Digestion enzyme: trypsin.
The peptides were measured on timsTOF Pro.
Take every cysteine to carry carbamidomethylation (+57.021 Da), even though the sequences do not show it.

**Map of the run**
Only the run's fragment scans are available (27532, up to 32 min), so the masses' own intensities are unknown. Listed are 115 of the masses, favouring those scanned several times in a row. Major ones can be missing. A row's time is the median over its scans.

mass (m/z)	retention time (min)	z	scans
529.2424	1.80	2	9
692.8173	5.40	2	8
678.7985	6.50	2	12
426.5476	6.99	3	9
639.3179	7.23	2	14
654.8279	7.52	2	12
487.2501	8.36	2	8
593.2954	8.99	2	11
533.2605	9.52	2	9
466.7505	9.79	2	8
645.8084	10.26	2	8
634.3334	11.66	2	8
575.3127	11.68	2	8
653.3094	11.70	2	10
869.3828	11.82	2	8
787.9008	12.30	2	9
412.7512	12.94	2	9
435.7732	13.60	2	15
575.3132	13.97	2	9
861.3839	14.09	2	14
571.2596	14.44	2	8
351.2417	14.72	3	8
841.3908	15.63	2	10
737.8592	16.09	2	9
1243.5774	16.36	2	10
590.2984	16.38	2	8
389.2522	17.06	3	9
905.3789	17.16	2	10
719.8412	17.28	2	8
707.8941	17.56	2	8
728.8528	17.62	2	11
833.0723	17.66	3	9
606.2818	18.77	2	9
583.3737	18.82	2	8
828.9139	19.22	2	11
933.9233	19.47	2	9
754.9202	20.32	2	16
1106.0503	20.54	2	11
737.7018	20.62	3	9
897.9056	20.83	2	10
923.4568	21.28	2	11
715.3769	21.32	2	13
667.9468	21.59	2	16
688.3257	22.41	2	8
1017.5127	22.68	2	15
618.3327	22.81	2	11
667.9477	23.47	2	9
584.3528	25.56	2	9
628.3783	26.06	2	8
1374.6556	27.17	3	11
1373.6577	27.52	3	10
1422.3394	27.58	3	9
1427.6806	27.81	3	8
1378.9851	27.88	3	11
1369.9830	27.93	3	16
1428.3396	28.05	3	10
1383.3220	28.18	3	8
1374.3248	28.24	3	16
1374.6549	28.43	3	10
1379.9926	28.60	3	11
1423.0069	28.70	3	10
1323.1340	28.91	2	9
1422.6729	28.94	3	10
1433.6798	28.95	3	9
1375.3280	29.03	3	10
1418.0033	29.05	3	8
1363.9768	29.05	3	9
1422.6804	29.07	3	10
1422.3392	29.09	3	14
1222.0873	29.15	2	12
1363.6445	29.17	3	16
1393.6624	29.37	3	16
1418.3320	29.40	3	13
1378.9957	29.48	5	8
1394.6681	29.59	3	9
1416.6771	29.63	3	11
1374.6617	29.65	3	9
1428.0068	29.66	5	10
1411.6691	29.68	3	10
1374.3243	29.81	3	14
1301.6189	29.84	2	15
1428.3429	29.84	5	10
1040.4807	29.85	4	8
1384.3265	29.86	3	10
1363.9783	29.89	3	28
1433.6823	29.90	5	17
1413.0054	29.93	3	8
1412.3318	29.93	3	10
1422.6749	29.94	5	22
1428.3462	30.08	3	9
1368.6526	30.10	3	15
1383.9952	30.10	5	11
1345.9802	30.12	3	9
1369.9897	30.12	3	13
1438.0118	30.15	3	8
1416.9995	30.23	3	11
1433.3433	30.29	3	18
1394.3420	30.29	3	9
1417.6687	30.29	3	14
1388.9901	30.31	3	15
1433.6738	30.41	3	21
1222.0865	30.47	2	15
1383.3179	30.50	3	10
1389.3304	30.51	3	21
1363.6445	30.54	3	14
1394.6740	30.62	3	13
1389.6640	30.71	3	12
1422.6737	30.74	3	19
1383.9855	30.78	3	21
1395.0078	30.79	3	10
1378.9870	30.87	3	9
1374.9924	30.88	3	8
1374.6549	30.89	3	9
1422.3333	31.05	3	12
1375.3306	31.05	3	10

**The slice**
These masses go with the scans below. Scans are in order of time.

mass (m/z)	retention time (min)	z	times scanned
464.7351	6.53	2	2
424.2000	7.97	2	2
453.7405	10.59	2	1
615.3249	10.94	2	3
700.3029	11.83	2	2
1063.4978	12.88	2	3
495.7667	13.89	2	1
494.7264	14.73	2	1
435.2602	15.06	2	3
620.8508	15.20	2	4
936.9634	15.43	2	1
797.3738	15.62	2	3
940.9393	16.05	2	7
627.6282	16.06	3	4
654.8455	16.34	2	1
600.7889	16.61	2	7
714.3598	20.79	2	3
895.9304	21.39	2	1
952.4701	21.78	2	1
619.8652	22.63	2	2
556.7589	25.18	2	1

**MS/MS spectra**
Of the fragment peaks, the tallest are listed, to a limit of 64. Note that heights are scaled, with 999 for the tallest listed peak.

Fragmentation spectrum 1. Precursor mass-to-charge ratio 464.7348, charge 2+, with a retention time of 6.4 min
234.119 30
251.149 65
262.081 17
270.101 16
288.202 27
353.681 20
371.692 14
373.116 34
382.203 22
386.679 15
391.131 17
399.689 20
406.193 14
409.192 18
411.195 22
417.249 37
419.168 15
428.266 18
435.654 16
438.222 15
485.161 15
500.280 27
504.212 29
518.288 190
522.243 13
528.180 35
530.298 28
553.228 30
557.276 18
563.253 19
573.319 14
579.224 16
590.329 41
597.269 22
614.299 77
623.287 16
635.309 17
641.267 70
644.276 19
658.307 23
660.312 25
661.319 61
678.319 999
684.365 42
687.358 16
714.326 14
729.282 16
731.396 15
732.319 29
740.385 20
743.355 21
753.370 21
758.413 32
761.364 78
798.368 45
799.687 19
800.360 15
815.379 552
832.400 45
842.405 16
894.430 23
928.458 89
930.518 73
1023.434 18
Fragment assignments:
mz,ion
288.202,y2
518.288,y4
678.319,y5
815.379,y6
251.149,b2
641.267,b5
500.280,y4-18
660.312,y5-18
928.458,precursor
504.212,internal CTEL
Proposed peptides:
1. IHCTELR - 0.98

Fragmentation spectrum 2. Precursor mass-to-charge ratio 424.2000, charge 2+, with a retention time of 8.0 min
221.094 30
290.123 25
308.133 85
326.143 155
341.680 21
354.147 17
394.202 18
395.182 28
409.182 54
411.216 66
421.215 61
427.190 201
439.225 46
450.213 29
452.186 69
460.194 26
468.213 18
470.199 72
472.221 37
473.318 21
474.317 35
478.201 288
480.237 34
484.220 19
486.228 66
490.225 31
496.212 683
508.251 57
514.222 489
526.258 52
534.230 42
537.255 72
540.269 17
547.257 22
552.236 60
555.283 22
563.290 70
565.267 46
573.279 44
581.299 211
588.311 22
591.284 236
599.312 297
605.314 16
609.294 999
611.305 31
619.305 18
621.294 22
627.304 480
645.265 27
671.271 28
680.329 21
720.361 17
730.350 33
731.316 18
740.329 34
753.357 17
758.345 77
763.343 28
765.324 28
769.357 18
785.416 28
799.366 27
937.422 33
Fragment assignments:
mz,ion
221.094,y2
326.143,b3
427.190,b4
514.222,b5
627.304,b6
758.345,b7
308.133,b3-18
409.182,b4-18
496.212,b5-18
609.294,b6-18
740.329,b7-18
486.228,a5
599.312,a6
730.350,a7
439.225,internal HTSI
Proposed peptides:
1. TSHTSIMA - 0.95

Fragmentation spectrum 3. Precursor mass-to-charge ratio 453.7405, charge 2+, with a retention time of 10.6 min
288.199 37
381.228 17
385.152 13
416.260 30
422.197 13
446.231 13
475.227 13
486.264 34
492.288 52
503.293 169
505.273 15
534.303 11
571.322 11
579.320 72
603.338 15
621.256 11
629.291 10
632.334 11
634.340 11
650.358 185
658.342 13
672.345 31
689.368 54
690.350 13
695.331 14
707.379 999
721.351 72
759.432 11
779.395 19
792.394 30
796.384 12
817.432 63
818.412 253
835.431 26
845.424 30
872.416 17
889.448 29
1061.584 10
Fragment assignments:
mz,ion
288.199,y2
416.260,y3
503.293,y4
650.358,y5
707.379,y6
835.431,y7
486.264,y4-17
689.368,y6-18
690.350,y6-17
817.432,y7-18
818.412,y7-17
Proposed peptides:
1. AQGFSQLR - 0.99

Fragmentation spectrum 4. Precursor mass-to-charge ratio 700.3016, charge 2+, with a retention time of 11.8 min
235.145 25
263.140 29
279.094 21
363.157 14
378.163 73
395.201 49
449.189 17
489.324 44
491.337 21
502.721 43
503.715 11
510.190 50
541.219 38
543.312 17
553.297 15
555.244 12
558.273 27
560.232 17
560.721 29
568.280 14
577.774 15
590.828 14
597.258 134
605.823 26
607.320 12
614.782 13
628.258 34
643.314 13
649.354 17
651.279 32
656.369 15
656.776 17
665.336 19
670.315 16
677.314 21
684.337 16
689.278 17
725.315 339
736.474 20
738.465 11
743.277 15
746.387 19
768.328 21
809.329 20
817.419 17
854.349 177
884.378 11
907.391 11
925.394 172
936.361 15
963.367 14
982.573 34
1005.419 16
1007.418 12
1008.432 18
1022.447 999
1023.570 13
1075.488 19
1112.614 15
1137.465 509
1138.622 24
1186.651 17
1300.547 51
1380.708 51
Fragment assignments:
mz,ion
395.201,y3
597.258,y5
725.315,y6
925.394,y8
1022.447,y9
1137.465,y10
263.140,b2
378.163,b3
907.391,y8-18
502.721,y9-18^2+
560.232,y10-18^2+
560.721,y10-17^2+
235.145,a2
279.094,internal YD
Proposed peptides:
1. VYDPAEQSDGYR - 0.99

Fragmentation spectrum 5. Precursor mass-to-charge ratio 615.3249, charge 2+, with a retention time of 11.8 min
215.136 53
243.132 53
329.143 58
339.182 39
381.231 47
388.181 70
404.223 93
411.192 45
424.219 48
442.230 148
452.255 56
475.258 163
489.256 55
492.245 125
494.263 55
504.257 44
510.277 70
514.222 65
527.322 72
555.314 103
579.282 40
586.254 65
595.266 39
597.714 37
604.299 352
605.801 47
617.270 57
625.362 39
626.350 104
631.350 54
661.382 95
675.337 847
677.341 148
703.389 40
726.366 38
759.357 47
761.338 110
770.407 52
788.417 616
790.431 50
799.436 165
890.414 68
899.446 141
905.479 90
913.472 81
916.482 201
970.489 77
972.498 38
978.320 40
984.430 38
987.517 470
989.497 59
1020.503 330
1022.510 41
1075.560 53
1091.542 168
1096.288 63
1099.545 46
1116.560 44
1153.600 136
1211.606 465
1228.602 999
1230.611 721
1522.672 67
Fragment assignments:
mz,ion
404.223,y3
475.258,y4
604.299,y5
675.337,y6
788.417,y7
916.482,y8
987.517,y9
494.263,y9^2+
1116.560,y10
243.132,b2
442.230,b4
555.314,b5
626.350,b6
770.407,y7-18
899.446,y8-17
970.489,y9-17
1099.545,y10-17
424.219,b4-18
215.136,a2
329.143,internal EAQ
Proposed peptides:
1. LEAQLAEAQTR - 0.99

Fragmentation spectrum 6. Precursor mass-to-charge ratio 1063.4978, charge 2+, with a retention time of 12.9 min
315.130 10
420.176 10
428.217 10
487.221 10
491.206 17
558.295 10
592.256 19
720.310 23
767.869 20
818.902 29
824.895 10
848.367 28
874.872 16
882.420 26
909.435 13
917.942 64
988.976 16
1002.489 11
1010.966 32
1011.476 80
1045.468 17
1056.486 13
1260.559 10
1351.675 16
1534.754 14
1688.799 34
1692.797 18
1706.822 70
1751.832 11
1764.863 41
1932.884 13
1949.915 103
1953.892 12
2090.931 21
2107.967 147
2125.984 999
Fragment assignments:
mz,ion
420.176,y5
491.206,y6
592.256,y7
720.310,y8
848.367,y9
558.295,b5
1534.754,b13
767.869,b13^2+
1706.822,b15
882.420,b16^2+
917.942,b17^2+
1949.915,b18
1010.966,b19^2+
1688.799,b15-18
909.435,b17-17^2+
1932.884,b18-17
2125.984,precursor
315.130,internal AGAD
Proposed peptides:
1. LMEIAQQQHAQQQTAGADAS - 0.99

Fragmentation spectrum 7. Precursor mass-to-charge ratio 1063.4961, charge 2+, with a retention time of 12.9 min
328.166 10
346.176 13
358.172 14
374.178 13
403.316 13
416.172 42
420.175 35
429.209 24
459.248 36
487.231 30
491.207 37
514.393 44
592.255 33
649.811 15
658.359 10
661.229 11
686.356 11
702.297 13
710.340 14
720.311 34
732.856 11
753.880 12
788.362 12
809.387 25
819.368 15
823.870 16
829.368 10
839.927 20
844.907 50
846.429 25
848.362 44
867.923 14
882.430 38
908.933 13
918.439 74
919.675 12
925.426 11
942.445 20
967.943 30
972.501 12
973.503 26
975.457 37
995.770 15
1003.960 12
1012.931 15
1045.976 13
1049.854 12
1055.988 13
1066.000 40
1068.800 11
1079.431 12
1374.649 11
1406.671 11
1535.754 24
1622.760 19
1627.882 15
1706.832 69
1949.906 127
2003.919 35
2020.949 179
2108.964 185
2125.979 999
The same precursor as scan 6 and at about the same time. Recurring here: that scan's b15, b16^2+, b18, y5, y6, y7, y8 and y9.
Fragment assignments:
mz,ion
420.175,y5
491.207,y6
592.255,y7
720.311,y8
848.362,y9
374.178,b3
686.356,b6
1406.671,b12
1706.832,b15
882.430,b16^2+
1949.906,b18
975.457,b18^2+
2020.949,b19
702.297,y8-18
867.923,y17-18^2+
809.387,b14-18^2+
844.907,b15-18^2+
908.933,b17-18^2+
2003.919,b19-17
346.176,a3
658.359,a6
2125.979,precursor
358.172,internal QQT
429.209,internal QQTA
Proposed peptides:
1. LMEIAQQQHAQQQTAGADAS - 0.99

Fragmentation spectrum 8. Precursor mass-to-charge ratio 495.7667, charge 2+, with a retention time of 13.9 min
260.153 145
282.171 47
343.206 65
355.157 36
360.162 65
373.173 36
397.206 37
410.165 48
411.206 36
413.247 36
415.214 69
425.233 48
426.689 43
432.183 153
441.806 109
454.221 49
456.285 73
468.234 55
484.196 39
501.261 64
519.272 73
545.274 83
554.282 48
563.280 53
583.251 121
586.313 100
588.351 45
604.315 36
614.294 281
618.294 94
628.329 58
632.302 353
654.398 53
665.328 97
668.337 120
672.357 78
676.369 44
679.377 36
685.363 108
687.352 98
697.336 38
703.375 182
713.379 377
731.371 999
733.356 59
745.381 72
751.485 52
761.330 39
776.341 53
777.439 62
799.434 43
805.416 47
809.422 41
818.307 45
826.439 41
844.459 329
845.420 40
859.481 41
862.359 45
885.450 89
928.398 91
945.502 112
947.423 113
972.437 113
Fragment assignments:
mz,ion
859.481,y8
432.183,b4
545.274,b5
632.302,b6
731.371,b7
844.459,b8
713.379,y7-18
614.294,b6-18
826.439,b8-18
703.375,a7
415.214,internal DISV
Proposed peptides:
1. MKGDISVIQ - 0.99

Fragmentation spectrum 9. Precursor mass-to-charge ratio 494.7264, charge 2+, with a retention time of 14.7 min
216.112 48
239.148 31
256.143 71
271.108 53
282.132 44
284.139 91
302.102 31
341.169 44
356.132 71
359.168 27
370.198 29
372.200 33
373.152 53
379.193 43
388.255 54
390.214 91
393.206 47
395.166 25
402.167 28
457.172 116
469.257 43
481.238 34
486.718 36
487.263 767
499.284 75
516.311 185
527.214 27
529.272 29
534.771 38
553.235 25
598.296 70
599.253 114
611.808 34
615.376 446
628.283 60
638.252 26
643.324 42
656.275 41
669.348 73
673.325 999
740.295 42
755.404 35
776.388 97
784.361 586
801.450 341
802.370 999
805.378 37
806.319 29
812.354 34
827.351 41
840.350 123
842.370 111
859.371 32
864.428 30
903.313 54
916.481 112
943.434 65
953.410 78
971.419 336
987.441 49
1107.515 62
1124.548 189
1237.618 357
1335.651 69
Fragment assignments:
mz,ion
390.214,y3
487.263,y4
673.325,y6
802.370,y7
373.152,b3
599.253,b5
372.200,y3-18
469.257,y4-18
598.296,y5-18
784.361,y7-18
256.143,internal PW-28
284.139,internal PW
Proposed peptides:
1. WEGEPWGK - 0.98

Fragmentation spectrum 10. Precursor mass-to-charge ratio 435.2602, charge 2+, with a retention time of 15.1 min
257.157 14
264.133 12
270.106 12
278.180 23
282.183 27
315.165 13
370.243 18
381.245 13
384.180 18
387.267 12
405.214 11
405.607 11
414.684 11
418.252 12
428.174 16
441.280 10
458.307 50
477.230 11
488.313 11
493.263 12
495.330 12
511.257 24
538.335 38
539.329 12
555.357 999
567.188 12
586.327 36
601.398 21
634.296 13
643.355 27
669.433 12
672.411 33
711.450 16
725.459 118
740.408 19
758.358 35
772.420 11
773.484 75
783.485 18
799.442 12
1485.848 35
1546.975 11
Fragment assignments: none
Proposed peptides: no peptide assigned

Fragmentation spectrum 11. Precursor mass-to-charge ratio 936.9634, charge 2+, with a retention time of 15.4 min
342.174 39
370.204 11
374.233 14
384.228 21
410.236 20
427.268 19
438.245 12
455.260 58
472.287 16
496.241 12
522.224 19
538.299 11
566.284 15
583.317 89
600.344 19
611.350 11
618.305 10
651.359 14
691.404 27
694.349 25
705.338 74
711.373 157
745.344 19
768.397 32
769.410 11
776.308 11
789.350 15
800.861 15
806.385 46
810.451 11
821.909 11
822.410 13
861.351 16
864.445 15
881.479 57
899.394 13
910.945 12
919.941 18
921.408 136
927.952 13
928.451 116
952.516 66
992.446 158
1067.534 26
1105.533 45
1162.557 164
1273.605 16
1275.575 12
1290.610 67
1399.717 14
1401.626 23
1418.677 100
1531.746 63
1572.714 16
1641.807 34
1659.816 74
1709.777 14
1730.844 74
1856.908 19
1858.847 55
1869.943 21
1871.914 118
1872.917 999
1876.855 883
Fragment assignments:
mz,ion
374.233,y3
618.305,y5
705.338,y6
806.385,y7
921.408,y8
992.446,y9
1105.533,y10
1162.557,y11
1290.610,y12
1418.677,y13
1531.746,y14
1659.816,y15
1730.844,y16
342.174,b4
455.260,b5
583.317,b6
711.373,b7
768.397,b8
881.479,b9
952.516,b10
1067.534,b11
789.350,y7-17
1401.626,y13-17
1641.807,y15-18
566.284,b6-17
694.349,b7-17
864.445,b9-17
1709.777,b17-17
927.952,precursor-18^2+
928.451,precursor-17^2+
1872.917,precursor
370.204,internal QLQ
Proposed peptides:
1. AAAQLQQGLADTSDENLK - 0.99

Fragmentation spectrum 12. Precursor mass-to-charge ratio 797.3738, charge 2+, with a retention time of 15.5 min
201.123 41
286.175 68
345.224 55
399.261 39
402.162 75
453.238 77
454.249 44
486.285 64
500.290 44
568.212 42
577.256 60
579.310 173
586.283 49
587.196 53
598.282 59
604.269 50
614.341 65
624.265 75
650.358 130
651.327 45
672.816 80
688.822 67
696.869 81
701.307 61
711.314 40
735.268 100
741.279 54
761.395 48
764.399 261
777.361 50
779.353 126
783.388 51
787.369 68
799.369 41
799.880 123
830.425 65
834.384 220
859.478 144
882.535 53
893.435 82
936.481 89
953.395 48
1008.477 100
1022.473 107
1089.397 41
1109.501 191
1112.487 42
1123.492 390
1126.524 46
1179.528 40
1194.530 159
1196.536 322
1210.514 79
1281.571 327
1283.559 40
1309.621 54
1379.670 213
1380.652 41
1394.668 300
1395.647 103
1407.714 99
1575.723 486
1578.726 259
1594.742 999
Fragment assignments:
mz,ion
345.224,y3
650.358,y6
764.399,y7
893.435,y8
1008.477,y9
1123.492,y10
1194.530,y11
1281.571,y12
1394.668,y13
586.283,b6
701.307,b7
688.822,y13-18^2+
453.238,b5-18
402.162,internal ENAS
Proposed peptides:
1. AQLSADDENASFAVR - 0.99

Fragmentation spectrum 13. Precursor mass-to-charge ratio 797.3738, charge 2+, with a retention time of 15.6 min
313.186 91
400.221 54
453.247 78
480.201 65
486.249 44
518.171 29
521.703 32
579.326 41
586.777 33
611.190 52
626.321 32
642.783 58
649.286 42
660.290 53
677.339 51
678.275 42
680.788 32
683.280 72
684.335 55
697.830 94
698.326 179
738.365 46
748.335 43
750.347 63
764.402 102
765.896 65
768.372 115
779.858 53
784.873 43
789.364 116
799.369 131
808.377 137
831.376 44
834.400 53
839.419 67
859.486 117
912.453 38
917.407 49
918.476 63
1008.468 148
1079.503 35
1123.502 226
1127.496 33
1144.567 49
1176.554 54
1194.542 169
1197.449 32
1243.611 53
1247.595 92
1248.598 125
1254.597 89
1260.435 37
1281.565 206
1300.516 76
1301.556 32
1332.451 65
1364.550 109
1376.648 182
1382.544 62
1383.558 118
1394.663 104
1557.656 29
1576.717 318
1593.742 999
The same precursor as scan 12 and at about the same time. The peaks in common include that scan's y7, y9, y10, y11, y12 and y13.
Fragment assignments:
mz,ion
579.326,y5
764.402,y7
1008.468,y9
1123.502,y10
1194.542,y11
1281.565,y12
1394.663,y13
697.830,y13^2+
313.186,b3
400.221,b4
1376.648,y13-18
453.247,b5-18
1593.742,precursor
Proposed peptides:
1. AQLSADDENASFAVR - 0.99

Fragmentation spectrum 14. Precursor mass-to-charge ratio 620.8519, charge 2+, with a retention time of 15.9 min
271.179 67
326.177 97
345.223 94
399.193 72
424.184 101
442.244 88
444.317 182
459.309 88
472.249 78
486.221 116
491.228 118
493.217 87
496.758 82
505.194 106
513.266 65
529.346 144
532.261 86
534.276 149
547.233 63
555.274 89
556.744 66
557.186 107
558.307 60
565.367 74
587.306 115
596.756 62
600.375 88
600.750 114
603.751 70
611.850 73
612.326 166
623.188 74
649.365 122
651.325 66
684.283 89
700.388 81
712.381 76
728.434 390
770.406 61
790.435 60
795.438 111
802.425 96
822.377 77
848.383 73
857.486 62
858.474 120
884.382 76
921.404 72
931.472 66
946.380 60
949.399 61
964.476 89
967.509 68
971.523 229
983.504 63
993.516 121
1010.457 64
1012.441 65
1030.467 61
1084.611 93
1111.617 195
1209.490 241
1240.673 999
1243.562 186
Fragment assignments:
mz,ion
529.346,y5
600.375,y6
728.434,y7
857.486,y8
971.523,y9
1084.611,y10
513.266,b5
611.850,precursor-18^2+
Proposed peptides:
1. GVINEQAAVLAR - 0.99

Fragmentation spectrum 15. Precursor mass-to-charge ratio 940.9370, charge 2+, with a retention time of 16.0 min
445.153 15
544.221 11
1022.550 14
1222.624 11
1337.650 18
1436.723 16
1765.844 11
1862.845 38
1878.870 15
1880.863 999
Fragment assignments:
mz,ion
1022.550,y8
1222.624,y10
1337.650,y11
1436.723,y12
1765.844,y15
445.153,b4
544.221,b5
1880.863,precursor
Proposed peptides:
1. DDDVVDAEFEEVKDKK - 0.90

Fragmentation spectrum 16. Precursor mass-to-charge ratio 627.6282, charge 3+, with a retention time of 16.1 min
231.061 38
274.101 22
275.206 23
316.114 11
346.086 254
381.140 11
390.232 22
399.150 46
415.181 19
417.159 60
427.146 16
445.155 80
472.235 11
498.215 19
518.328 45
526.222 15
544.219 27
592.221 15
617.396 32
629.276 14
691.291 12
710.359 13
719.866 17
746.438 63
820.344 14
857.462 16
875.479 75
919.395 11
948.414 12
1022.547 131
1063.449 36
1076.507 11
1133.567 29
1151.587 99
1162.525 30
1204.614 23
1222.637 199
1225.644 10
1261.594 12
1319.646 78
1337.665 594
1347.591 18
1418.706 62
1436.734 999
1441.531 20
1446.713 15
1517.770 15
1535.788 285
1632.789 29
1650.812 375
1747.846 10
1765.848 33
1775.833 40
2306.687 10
Same neutral mass as scan 15, at another charge and at about the same time. Shared peaks include scan 15's b4, b5, y8, y10, y11, y12 and y15.
Fragment assignments:
mz,ion
275.206,y2
390.232,y3
518.328,y4
617.396,y5
746.438,y6
875.479,y7
1022.547,y8
1151.587,y9
1222.637,y10
1337.665,y11
1436.734,y12
1535.788,y13
1650.812,y14
1765.848,y15
231.061,b2
346.086,b3
445.155,b4
544.219,b5
857.462,y7-18
1133.567,y9-18
1204.614,y10-18
1319.646,y11-18
1418.706,y12-18
710.359,y12-17^2+
1517.770,y13-18
1632.789,y14-18
1747.846,y15-18
427.146,b4-18
417.159,a4
316.114,internal DAE
415.181,internal VDAE
472.235,internal EVKD
Proposed peptides:
1. DDDVVDAEFEEVKDKK - 0.99

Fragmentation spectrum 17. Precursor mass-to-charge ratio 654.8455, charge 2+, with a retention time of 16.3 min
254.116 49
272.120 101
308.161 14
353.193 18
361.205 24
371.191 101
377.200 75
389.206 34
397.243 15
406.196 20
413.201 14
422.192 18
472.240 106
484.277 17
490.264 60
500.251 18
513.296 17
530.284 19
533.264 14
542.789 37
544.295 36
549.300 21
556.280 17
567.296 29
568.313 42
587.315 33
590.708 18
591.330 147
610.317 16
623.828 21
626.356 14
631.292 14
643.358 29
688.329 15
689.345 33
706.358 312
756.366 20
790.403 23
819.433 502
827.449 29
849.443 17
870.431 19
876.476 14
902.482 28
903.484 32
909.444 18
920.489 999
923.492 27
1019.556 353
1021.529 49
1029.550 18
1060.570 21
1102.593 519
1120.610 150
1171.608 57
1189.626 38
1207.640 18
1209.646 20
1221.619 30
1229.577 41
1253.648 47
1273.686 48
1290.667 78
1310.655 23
Fragment assignments:
mz,ion
377.200,y3
591.330,y5
706.358,y6
819.433,y7
920.489,y8
1019.556,y9
1120.610,y10
1207.640,y11
389.206,b4
902.482,y8-18
1102.593,y10-18
1189.626,y11-18
272.120,b3-18
371.191,b4-18
472.240,b5-18
361.205,a4
903.484,y8-18 isotope
Proposed peptides:
1. TSTVTLDTLTEK - 0.99

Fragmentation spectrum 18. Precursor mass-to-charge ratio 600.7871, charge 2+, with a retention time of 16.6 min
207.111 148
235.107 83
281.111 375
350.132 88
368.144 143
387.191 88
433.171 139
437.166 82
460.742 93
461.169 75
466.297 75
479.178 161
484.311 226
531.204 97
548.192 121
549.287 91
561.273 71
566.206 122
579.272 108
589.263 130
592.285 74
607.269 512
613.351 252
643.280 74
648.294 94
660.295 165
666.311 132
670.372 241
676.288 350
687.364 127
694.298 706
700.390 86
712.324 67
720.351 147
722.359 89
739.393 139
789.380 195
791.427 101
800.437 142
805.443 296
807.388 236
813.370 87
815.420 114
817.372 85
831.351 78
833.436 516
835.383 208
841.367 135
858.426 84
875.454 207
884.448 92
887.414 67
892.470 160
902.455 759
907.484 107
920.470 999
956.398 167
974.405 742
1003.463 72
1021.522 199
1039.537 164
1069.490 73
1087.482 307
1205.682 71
Fragment assignments:
mz,ion
281.111,y2
368.144,y3
531.204,y4
974.405,y8
1087.482,y9
484.311,b4
613.351,b5
670.372,b6
833.436,b7
920.470,b8
460.742,b8^2+
350.132,y3-18
956.398,y8-18
1069.490,y9-18
466.297,b4-18
815.420,b7-18
902.455,b8-18
805.443,a7
892.470,a8
592.285,precursor-17^2+
207.111,internal SF-28
235.107,internal SF
437.166,internal EGYS
479.178,internal EEGY
Proposed peptides:
1. LLKEEGYSFD - 0.99

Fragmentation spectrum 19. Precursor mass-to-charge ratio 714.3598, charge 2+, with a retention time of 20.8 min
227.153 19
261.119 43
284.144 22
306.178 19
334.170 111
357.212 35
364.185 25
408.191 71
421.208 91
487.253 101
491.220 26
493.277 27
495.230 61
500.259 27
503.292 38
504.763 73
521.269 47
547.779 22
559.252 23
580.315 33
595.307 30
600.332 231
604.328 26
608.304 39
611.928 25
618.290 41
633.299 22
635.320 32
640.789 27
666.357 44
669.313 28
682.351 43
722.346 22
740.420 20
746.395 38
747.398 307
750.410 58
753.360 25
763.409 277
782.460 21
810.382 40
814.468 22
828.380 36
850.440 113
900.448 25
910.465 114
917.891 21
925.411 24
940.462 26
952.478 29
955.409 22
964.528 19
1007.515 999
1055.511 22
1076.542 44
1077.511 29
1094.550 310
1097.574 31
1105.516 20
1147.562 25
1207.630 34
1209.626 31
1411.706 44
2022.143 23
Fragment assignments:
mz,ion
487.253,y4
600.332,y5
747.398,y6
910.465,y7
1007.515,y8
1094.550,y9
547.779,y9^2+
1207.630,y10
604.328,y10^2+
334.170,b3
421.208,b4
828.380,b7
1055.511,b9
1076.542,y9-18
1077.511,y9-17
595.307,y10-18^2+
500.259,b5-18
810.382,b7-18
306.178,a3
364.185,internal YLS
408.191,internal PYF
503.292,internal FINK
635.320,internal PYFIN
763.409,internal PYFINK
Proposed peptides:
1. GYLSPYFINKPE - 0.99

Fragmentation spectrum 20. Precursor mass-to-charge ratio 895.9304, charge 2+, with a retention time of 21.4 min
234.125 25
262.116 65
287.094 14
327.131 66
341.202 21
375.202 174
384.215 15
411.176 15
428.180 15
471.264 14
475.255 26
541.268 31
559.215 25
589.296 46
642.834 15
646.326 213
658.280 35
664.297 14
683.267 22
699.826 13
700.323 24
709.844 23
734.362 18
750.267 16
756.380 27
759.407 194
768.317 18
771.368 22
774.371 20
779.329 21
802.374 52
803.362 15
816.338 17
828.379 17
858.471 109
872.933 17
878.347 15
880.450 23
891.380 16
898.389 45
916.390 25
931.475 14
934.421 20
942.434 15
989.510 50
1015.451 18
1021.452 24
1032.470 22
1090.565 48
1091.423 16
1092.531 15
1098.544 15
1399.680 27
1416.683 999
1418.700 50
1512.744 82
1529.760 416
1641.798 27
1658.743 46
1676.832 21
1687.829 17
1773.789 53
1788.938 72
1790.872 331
Fragment assignments:
mz,ion
475.255,y4
589.296,y5
646.326,y6
759.407,y7
858.471,y8
989.510,y9
1090.565,y10
1416.683,y13
1529.760,y14
1676.832,y15
262.116,b2
375.202,b3
802.374,b7
1032.470,b9
699.826,y13-18^2+
700.323,y13-17^2+
1512.744,y14-17
756.380,y14-18^2+
916.390,b8-17
1015.451,b9-17
1399.680,b13-18
234.125,a2
774.371,a7
1790.872,precursor
559.215,internal PDNTM
658.280,internal PDNTMV
Proposed peptides:
1. NFLPDNTMVLGNTQAR - 0.90

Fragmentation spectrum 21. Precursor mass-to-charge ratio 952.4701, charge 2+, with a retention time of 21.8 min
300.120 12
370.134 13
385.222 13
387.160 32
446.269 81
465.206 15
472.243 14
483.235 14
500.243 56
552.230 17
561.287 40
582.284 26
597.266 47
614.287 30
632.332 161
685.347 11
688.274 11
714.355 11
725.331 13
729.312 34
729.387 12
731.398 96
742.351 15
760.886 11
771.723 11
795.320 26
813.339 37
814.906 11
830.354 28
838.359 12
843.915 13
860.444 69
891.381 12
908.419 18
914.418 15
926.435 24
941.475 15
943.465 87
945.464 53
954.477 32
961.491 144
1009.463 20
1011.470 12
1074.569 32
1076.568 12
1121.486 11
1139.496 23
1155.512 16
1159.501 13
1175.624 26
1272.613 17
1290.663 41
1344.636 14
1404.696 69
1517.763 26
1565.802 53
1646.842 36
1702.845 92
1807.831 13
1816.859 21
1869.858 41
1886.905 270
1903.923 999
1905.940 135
Fragment assignments:
mz,ion
446.269,y4
561.287,y5
632.332,y6
731.398,y7
860.444,y8
961.491,y9
1074.569,y10
1175.624,y11
1290.663,y12
1404.696,y13
1517.763,y14
1702.845,y16
1816.859,y17
387.160,b4
500.243,b5
614.287,b6
729.312,b7
830.354,b8
1272.613,b12
472.243,y9-18^2+
814.906,y15-17^2+
370.134,b4-17
597.266,b6-17
813.339,b8-17
926.435,b9-17
1155.512,b11-18
943.465,precursor-18^2+
1903.923,precursor
Proposed peptides:
1. SNGQLNDTLTEVADGTLR - 0.99

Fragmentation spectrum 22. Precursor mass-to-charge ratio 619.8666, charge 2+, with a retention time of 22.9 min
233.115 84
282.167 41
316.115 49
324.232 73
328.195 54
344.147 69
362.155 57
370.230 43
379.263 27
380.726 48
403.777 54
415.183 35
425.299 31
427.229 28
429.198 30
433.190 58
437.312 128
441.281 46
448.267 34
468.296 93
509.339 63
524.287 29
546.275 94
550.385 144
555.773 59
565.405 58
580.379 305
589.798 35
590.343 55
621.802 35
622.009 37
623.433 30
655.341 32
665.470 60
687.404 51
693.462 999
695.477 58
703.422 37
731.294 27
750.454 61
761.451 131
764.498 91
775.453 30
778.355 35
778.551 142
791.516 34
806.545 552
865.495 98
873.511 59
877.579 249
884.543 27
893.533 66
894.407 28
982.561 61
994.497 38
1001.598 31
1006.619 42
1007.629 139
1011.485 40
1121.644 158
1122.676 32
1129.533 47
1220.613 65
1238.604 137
Fragment assignments:
mz,ion
233.115,y2
362.155,y3
433.190,y4
546.275,y5
580.379,b6
693.462,b7
806.545,b8
403.777,b8^2+
877.579,b9
1006.619,b10
1121.644,b11
344.147,y3-18
415.183,y4-18
665.470,a7
778.551,a8
316.115,internal AED
429.198,internal IAED
437.312,internal PLLI
Proposed peptides:
1. AGKPLLIIAEDV - 0.99

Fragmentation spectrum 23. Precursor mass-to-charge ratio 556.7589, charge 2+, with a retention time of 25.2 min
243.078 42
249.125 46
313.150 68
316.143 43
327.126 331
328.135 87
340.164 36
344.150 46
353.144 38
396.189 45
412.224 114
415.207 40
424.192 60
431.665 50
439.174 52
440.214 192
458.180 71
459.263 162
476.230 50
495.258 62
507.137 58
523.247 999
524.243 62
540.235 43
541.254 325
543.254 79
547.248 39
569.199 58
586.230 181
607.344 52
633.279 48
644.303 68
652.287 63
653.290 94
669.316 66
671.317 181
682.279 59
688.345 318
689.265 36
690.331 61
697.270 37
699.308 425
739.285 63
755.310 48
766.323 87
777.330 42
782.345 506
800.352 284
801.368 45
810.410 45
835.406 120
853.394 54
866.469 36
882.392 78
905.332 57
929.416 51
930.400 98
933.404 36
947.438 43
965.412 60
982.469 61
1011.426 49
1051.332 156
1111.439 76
Fragment assignments:
mz,ion
313.150,y2
853.394,y7
586.230,b5
699.308,b6
800.352,b7
947.438,b8
396.189,y3-18
835.406,y7-18
243.078,b2-17
569.199,b5-17
682.279,b6-17
782.345,b7-18
929.416,b8-18
930.400,b8-17
671.317,a6
327.126,internal PND
541.254,internal PNDIT
Proposed peptides:
1. MQPNDITFF - 0.90

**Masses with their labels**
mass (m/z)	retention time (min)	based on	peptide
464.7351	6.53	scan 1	IHCTELR
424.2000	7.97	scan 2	TSHTSIMA
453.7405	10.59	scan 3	AQGFSQLR
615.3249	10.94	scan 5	LEAQLAEAQTR
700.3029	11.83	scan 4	VYDPAEQSDGYR
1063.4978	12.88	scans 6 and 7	LMEIAQQQHAQQQTAGADAS
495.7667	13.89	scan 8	MKGDISVIQ
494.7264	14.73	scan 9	WEGEPWGK
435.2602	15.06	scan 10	unlabelled
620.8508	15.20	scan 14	GVINEQAAVLAR
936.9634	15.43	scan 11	AAAQLQQGLADTSDENLK
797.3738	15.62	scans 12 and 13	AQLSADDENASFAVR
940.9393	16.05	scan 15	DDDVVDAEFEEVKDKK
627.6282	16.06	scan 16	DDDVVDAEFEEVKDKK
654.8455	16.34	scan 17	TSTVTLDTLTEK
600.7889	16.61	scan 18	LLKEEGYSFD
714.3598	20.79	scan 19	GYLSPYFINKPE
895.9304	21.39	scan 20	NFLPDNTMVLGNTQAR
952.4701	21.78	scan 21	SNGQLNDTLTEVADGTLR
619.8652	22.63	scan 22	AGKPLLIIAEDV
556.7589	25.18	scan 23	MQPNDITFF